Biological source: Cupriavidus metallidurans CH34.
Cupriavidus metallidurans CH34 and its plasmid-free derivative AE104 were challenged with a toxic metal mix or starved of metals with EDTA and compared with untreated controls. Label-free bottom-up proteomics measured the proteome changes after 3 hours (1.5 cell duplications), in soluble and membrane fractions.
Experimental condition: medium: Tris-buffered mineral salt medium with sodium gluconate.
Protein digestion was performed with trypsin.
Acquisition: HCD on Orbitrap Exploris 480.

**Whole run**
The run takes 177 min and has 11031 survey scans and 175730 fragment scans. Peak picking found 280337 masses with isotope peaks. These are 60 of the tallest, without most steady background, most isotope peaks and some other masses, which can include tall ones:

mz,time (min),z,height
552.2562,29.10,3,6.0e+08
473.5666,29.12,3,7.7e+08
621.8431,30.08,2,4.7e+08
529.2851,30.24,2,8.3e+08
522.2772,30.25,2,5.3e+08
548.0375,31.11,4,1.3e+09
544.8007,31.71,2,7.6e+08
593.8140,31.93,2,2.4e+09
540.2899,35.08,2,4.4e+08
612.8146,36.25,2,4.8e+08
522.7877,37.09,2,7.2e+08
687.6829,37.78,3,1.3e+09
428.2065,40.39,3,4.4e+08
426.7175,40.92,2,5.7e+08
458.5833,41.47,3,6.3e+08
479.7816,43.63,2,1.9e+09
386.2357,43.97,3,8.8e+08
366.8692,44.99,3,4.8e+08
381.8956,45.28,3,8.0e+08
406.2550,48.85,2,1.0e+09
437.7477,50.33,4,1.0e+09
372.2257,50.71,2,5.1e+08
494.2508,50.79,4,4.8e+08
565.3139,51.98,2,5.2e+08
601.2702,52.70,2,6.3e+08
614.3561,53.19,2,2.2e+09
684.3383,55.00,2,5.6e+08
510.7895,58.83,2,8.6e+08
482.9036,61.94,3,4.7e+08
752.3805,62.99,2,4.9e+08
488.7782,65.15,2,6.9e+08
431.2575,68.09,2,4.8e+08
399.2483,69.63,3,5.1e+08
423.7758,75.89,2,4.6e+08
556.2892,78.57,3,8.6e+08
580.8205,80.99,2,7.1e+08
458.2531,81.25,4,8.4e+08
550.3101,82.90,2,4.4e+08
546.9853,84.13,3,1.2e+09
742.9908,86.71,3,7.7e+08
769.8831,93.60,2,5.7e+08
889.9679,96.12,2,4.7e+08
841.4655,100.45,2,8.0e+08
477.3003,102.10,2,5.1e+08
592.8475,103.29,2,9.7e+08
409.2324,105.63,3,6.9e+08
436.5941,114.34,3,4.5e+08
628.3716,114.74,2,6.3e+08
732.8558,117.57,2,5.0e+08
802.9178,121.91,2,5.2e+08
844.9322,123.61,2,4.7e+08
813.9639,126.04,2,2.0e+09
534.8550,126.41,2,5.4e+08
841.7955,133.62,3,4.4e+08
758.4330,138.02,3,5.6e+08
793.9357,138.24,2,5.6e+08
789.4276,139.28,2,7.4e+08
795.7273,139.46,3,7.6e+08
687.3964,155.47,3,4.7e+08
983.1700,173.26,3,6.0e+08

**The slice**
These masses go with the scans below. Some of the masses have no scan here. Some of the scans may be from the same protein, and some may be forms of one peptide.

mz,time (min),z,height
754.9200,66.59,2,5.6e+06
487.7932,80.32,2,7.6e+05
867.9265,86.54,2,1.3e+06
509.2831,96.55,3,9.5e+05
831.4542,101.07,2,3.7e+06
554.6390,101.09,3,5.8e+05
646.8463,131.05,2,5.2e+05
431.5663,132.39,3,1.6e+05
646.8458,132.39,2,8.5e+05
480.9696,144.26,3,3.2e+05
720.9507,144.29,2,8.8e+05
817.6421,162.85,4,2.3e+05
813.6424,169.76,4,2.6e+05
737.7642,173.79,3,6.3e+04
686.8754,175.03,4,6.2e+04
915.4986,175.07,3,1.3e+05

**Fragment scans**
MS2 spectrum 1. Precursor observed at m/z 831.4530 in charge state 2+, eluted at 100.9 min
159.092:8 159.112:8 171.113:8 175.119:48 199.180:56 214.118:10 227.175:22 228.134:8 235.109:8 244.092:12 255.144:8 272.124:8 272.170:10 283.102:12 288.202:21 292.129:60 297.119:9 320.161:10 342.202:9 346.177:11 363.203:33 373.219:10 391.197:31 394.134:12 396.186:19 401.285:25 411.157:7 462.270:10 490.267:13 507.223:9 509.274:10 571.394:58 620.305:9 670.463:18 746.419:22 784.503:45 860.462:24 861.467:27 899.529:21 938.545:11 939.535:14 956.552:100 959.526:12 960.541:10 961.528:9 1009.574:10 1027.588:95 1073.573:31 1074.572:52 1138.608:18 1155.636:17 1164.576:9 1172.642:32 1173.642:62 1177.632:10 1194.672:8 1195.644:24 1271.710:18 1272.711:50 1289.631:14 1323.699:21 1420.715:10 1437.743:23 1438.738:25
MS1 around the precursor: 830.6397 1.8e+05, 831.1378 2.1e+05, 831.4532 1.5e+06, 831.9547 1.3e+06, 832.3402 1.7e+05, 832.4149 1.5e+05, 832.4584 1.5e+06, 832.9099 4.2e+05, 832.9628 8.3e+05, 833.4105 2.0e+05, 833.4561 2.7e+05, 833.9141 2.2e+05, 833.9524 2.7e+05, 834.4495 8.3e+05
Interpretation: AGYVVVNVNPLYTPR
Confidence: very strong
Peaks accounted for: y1 = 175.119, y2-NH3 = 255.144, y2 = 272.170, b3 = 292.129, GYV internal = 320.161, a4 = 363.203, y3 = 373.219, b4 = 391.197, a5 = 462.270, b5 = 490.267, y6 = 746.419, y7 = 860.462, y8 = 959.526, y9 = 1073.573, y10 = 1172.642, y11 = 1271.710

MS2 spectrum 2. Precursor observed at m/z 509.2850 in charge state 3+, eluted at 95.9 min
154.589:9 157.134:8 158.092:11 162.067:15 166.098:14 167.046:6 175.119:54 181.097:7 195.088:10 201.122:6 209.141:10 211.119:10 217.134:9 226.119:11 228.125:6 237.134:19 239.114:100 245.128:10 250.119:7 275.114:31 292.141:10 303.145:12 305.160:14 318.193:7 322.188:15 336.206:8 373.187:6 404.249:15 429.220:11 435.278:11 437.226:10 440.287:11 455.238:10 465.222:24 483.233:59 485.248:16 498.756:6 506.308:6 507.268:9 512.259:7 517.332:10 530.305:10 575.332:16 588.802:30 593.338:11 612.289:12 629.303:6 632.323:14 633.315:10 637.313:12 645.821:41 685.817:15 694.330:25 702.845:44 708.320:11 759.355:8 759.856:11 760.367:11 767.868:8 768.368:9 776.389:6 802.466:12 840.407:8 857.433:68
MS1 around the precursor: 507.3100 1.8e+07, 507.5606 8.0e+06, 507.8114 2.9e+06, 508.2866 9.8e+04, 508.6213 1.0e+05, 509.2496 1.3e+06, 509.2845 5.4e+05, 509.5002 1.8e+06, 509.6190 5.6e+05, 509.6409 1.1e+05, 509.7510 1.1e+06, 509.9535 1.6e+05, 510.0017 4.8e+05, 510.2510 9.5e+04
Interpretation: HVVVASMGDLLGTVK
Confidence: strong
Peaks accounted for: a2 = 209.141, b2 = 237.134, b3-H2O = 318.193, b3 = 336.206, y4 = 404.249, b5 = 506.308, y5 = 517.332, b6-H2O = 575.332, b6 = 593.338, y8 = 802.466

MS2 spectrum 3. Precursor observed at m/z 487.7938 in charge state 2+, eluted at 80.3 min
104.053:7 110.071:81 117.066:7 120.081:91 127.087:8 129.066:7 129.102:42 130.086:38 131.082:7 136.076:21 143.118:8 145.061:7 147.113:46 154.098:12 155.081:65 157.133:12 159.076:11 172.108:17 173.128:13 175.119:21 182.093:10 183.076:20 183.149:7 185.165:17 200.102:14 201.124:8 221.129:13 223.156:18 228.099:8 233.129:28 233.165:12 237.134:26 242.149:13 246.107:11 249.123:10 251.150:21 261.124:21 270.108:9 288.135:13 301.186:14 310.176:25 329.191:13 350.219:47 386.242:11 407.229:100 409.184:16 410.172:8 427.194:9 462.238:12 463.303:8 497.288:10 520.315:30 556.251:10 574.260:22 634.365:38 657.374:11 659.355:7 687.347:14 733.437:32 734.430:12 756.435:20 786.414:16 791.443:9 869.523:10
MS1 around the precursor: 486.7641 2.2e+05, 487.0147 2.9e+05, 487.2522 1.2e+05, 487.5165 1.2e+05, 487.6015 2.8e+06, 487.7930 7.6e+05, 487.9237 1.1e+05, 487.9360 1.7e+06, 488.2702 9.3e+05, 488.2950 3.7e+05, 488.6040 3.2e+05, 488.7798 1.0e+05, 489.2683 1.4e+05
Interpretation: GAIVNFVVR
Confidence: very strong
Peaks accounted for: imm(F) = 120.081, b2 = 129.066, y1 = 175.119, b3 = 242.149, y4 = 520.315, y5 = 634.365, y6 = 733.437
Further peaks fit a co-eluting peptide: QASGTFIVHIPYK (3+, m/z 487.60): y1 = 147.113, b2 = 200.102, y2 = 310.176, y3 = 407.229, y5 = 657.374, y6 = 756.435, y7 = 869.523

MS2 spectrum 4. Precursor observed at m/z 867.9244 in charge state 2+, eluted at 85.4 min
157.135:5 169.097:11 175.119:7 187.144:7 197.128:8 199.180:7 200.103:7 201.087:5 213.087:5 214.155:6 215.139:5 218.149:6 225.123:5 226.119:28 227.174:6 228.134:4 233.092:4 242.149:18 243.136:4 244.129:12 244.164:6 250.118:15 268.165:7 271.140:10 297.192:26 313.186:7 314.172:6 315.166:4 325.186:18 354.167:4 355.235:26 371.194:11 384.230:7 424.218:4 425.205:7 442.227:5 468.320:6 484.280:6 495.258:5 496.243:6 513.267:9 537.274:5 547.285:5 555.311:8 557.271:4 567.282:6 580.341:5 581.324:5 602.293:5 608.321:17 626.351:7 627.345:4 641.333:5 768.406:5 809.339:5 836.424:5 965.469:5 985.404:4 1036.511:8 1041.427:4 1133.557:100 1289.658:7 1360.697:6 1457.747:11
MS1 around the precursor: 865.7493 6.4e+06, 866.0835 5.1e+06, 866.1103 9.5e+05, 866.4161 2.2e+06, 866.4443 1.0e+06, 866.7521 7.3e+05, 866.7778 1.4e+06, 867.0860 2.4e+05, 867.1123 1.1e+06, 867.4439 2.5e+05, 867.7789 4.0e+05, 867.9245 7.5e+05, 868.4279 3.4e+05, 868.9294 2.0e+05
Interpretation: NYPAGVPAEIDASQFR
Confidence: very strong
Peaks accounted for: y1 = 175.119, PAG internal = 226.119, AGV internal = 228.134, a2 = 250.118, VPA internal = 268.165, AEI internal = 314.172, PAGV internal = 325.186, y4 = 537.274, y10++ = 567.282, b6 = 602.293, y5 = 608.321, y7 = 836.424, y8 = 965.469, y9 = 1036.511, y10 = 1133.557, y12 = 1289.658, y13 = 1360.697, y14 = 1457.747

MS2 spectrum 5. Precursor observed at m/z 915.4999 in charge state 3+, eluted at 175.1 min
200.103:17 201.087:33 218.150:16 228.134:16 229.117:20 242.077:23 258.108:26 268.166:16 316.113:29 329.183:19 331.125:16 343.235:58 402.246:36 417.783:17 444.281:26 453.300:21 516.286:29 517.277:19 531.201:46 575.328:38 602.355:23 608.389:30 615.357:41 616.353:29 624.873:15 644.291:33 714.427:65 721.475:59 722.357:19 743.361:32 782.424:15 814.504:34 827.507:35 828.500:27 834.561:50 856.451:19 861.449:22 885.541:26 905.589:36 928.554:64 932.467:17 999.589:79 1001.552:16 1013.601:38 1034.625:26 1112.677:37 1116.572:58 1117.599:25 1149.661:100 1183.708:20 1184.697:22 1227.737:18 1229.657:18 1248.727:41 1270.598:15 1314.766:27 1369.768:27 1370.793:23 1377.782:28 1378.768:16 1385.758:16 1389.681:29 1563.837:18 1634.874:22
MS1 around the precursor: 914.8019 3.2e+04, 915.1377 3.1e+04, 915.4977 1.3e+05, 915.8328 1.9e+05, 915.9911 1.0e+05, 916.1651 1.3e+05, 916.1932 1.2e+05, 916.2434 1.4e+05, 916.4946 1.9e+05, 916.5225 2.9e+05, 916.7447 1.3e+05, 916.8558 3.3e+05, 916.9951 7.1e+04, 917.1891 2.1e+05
Interpretation: DSGAEAIVILENFASTLQAVLSATPVK
Confidence: very strong
Peaks accounted for: b3-H2O = 242.077, GAE internal = 258.108, b4 = 331.125, y3 = 343.235, y4 = 444.281, b6 = 531.201, y6 = 602.355, b7 = 644.291, b8 = 743.361, y8 = 814.504, b9 = 856.451, y9 = 885.541, y19++ = 1001.552, y10 = 1013.601, y12 = 1227.737, y13 = 1314.766
Further peaks fit a co-eluting peptide: AGRPLLIIAEDVEGEALATLVVNNIR (3+, m/z 916.19): y3 = 402.246, y4 = 516.286, b6 = 608.389, y5 = 615.357, y6 = 714.427, b7 = 721.475, y7 = 827.507, b8 = 834.561, b9 = 905.589, y8 = 928.554, y10 = 1112.677, b11 = 1149.661, b12 = 1248.727, b13 = 1377.782, b15 = 1563.837, b16 = 1634.874

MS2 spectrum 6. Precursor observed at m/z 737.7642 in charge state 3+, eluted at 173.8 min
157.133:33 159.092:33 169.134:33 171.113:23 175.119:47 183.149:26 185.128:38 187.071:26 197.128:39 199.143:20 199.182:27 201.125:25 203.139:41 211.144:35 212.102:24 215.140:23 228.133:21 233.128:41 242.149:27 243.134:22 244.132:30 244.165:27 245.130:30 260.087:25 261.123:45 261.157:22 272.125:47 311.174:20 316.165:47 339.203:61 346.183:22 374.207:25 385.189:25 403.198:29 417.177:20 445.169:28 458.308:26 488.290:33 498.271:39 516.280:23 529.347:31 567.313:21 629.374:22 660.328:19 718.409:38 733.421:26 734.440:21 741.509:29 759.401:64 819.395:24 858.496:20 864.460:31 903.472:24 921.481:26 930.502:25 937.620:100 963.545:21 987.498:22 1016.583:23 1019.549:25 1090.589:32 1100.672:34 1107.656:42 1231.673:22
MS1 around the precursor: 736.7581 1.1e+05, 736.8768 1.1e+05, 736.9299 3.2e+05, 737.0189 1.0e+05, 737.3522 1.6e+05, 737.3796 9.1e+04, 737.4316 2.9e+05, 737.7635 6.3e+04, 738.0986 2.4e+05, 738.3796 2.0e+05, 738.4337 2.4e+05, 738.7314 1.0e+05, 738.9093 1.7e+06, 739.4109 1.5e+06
Interpretation: IAIMMPNVLQYPVVLAAVLR
Confidence: strong
Peaks accounted for: a2 = 157.133, y1 = 175.119, b2 = 185.128, y4 = 458.308, y5 = 529.347, y9 = 937.620, y10 = 1100.672

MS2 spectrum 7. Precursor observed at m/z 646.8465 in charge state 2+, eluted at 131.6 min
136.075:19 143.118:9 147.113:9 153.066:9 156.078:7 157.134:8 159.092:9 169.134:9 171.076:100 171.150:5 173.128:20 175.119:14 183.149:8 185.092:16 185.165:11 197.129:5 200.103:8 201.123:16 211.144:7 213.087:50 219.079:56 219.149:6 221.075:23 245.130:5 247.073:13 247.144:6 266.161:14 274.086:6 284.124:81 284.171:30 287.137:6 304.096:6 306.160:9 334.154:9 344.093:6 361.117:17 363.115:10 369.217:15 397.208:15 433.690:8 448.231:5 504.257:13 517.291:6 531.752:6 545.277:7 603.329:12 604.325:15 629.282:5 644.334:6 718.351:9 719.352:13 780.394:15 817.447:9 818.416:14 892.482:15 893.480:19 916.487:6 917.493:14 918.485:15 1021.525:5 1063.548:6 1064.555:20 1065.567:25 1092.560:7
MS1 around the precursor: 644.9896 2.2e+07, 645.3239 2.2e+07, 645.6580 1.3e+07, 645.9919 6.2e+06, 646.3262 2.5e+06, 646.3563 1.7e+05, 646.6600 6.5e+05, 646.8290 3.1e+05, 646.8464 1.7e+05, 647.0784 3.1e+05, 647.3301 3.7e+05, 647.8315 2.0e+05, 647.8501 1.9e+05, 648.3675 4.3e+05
Interpretation: SLAQLLEESFR
Confidence: strong
Peaks accounted for: a2 = 173.128, y1 = 175.119, b2 = 201.123, y5++ = 334.154, y10++ = 603.329, y6 = 780.394, y7 = 893.480, y8 = 1021.525, y9 = 1092.560

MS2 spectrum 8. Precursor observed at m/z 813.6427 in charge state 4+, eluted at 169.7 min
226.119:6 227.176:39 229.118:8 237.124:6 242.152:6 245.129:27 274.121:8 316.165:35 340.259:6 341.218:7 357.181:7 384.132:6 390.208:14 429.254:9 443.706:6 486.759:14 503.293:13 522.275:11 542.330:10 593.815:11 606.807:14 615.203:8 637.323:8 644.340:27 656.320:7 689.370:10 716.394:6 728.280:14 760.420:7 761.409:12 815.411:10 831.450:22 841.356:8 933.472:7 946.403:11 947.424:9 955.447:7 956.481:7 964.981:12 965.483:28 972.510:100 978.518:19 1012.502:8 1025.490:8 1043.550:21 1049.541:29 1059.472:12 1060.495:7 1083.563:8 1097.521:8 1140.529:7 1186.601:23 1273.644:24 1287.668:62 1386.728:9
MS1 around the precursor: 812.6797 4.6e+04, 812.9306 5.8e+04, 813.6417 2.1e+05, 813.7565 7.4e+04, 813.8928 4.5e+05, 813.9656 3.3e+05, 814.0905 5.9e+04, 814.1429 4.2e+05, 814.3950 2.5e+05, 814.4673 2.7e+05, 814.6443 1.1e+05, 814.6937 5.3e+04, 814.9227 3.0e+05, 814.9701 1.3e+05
Interpretation: AFIC[+57.0215]MDHAITYGELDQLSHAFAAWLQSR
Confidence: very strong
Peaks accounted for: y2-NH3 = 245.129, MDH internal = 384.132, y3 = 390.208, y4 = 503.293, y10++ = 593.815, y11++ = 637.323, y5 = 689.370, y6 = 760.420, y14++ = 815.411, y7 = 831.450, b8 = 946.403, y17-NH3++ = 956.481, y17++ = 964.981, y8 = 978.518, y9 = 1049.541, b9 = 1059.472, y10 = 1186.601, y11 = 1273.644, y12 = 1386.728
Further peaks fit a co-eluting peptide: LIIPFAPGGTTDIVGR (2+, m/z 813.97): b2 = 227.176, b3 = 340.259, y10 = 972.510, y11 = 1043.550, y13 = 1287.668

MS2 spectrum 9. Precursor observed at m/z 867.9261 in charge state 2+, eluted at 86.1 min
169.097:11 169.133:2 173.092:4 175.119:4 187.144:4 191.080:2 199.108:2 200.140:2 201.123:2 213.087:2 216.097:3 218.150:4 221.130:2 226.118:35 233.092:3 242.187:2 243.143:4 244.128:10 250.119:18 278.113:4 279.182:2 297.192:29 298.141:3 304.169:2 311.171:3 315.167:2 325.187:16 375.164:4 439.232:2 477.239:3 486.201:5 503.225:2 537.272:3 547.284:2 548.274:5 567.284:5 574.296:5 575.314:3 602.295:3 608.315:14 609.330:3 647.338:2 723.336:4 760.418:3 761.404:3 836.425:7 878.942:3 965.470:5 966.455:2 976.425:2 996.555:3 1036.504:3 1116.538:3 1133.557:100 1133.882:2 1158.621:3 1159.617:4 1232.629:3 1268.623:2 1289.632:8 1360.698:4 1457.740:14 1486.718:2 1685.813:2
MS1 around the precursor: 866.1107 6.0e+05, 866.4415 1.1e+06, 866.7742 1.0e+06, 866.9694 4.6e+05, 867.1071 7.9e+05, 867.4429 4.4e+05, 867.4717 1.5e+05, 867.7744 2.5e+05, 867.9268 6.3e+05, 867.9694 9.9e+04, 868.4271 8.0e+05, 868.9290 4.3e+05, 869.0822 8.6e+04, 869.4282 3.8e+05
Same precursor as scan 4. The peaks in common include scan 4's y7, y8, y9, y10, y10++, y12, y13 and y14.
Interpretation: NYPAGVPAEIDASQFR
Confidence: very strong
Peaks accounted for: PA internal = 169.097, y1 = 175.119, SQ internal = 216.097, PAG internal = 226.118, a2 = 250.119, b2 = 278.113, PAE internal = 298.141, PAGV internal = 325.187, b3 = 375.164, b5-NH3 = 486.201, b5 = 503.225, y4 = 537.272, y10++ = 567.284, a6 = 574.296, b6 = 602.295, y5 = 608.315, y6 = 723.336, y7 = 836.425, y8 = 965.470, y9 = 1036.504, y10-NH3 = 1116.538, y10 = 1133.557, y11 = 1232.629, y12 = 1289.632, y13 = 1360.698, y14 = 1457.740

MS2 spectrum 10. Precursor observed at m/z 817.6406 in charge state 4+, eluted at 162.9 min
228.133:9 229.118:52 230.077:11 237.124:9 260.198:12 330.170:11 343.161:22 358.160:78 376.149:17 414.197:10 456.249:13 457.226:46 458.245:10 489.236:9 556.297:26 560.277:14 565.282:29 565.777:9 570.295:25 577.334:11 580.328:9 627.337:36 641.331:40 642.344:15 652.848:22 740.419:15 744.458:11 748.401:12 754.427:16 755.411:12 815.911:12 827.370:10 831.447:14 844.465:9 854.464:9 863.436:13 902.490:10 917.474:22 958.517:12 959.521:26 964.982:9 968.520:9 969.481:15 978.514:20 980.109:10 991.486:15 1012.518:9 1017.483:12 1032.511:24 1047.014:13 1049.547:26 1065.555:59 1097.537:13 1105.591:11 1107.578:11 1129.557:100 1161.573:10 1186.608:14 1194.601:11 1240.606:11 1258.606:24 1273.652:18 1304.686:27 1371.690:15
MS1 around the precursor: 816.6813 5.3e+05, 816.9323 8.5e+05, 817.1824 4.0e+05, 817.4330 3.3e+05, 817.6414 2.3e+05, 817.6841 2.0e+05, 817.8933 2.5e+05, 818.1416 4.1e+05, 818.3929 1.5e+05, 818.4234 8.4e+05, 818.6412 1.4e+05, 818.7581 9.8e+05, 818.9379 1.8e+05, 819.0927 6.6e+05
Relative to scan 8, this peptide measures about 15.99 Da heavier. Recurring here: scan 8's y7, y8, y9, y10, y11 and y17++.
Interpretation: AFIC[+57.0215]M[+15.9949]DHAITYGELDQLSHAFAAWLQSR
Confidence: weak
Peaks accounted for: y7 = 831.447, y15-NH3++ = 863.436, y17++ = 964.982, y8 = 978.514, y9-NH3 = 1032.511, y9 = 1049.547, y10 = 1186.608, y11 = 1273.652
Further peaks fit a co-eluting peptide: DIEVVAINDLLEPDYLAYM[+15.9949]LK (3+, m/z 818.43): b2 = 229.118, y2 = 260.198, b3 = 358.160, b4 = 457.226, b5 = 556.297, y4 = 570.295, b6 = 627.337, y5 = 641.331, b7 = 740.419, b8 = 854.464, y7 = 917.474, b9 = 969.481, y9 = 1129.557, y10 = 1258.606, y11 = 1371.690

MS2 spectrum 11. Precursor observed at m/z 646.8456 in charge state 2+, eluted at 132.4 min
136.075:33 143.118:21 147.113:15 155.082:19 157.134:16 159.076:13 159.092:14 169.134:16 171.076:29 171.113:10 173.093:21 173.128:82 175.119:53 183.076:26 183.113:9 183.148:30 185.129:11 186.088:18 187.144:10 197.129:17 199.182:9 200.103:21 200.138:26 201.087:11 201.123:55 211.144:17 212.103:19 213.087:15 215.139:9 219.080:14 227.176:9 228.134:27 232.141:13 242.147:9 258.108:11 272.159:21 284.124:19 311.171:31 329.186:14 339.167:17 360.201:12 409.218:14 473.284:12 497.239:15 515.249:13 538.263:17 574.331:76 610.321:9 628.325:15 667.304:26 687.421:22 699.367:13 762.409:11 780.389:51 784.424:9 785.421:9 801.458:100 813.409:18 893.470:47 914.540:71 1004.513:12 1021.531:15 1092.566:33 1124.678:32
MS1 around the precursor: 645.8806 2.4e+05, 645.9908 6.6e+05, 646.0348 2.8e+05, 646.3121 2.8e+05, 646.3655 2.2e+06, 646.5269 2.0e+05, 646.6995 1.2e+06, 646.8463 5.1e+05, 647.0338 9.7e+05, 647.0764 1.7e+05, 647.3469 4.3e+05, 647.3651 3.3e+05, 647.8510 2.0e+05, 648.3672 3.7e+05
The same precursor as scan 7. The peaks in common include that scan's b2, y1, y6, y7, y8 and y9.
Interpretation: SLAQLLEESFR
Confidence: very strong
Peaks accounted for: a2 = 173.128, y1 = 175.119, b2-H2O = 183.113, b2 = 201.123, b3 = 272.159, y3 = 409.218, y4 = 538.263, y5 = 667.304, y6 = 780.389, y7 = 893.470, y8 = 1021.531, y9 = 1092.566
Further peaks fit a co-eluting peptide: EAGVSAIANPLINITLQGR (3+, m/z 646.37): b2 = 201.087, y2 = 232.141, b3 = 258.108, y3 = 360.201, y4 = 473.284, b6 = 515.249, y5 = 574.331, b7 = 628.325, b8 = 699.367, y7 = 801.458, b9 = 813.409, y8 = 914.540, y10 = 1124.678

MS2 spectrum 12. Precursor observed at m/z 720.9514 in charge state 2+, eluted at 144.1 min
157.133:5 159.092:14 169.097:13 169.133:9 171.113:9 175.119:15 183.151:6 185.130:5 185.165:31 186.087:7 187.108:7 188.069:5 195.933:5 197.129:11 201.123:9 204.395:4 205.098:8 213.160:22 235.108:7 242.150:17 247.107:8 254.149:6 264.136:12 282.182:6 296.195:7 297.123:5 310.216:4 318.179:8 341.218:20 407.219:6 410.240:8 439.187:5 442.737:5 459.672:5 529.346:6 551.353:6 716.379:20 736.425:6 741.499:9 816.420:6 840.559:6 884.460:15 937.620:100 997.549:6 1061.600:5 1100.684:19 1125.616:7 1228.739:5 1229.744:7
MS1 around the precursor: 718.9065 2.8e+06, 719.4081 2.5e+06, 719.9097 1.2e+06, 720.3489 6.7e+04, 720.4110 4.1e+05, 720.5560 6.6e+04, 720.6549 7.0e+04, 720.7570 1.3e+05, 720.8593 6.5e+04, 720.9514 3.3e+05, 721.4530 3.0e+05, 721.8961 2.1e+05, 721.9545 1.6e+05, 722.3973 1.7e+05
Relative to scan 6, the neutral mass is about 770.38 Da lighter. Shared peaks include that scan's y1, y5, y9 and y10.
Interpretation: VLQYPVVLAAVLR
Confidence: very strong
Peaks accounted for: LA-CO internal = 157.133, PV-CO internal = 169.133, AV internal = 171.113, y1 = 175.119, LA internal = 185.130, a2 = 185.165, PV internal = 197.129, b2 = 213.160, LQ internal = 242.150, PVV internal = 296.195, b3 = 341.218, y5 = 529.346, PVVLAA internal = 551.353, y7 = 741.499, y8 = 840.559, y9 = 937.620, y10 = 1100.684, y11 = 1228.739, y11 isotope = 1229.744

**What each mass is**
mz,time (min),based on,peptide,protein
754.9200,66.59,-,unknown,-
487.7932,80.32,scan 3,GAIVNFVVR,fadD
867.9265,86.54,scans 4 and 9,NYPAGVPAEIDASQFR,fadD
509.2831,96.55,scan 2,HVVVASMGDLLGTVK,fadD
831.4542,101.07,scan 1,AGYVVVNVNPLYTPR,fadD
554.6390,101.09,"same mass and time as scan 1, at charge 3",AGYVVVNVNPLYTPR,fadD
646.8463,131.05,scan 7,SLAQLLEESFR,fadD
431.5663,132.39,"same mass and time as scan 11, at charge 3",SLAQLLEESFR,fadD
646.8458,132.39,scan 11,SLAQLLEESFR,fadD
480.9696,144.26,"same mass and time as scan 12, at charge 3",VLQYPVVLAAVLR,fadD
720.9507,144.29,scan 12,VLQYPVVLAAVLR,fadD
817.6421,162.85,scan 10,AFIC[+57.0215]M[+15.9949]DHAITYGELDQLSHAFAAWLQSR (uncertain),"fadD, if the peptide is right"
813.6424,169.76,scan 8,AFIC[+57.0215]MDHAITYGELDQLSHAFAAWLQSR,fadD
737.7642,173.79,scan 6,IAIMMPNVLQYPVVLAAVLR,fadD
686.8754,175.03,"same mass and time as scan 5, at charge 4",DSGAEAIVILENFASTLQAVLSATPVK,fadD
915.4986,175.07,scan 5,DSGAEAIVILENFASTLQAVLSATPVK,fadD

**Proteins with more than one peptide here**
- Scans 1, 2, 3, 4, 5, 6, 7, 8, 9, 11 and 12: 9 peptides of Long-chain-fatty-acid--CoA ligase (fadD, Q1LIK6). These scans cover residues 8-34, 41-68, 76-110 and 118-168 of its 560 residues. Scan 10 may belong here too.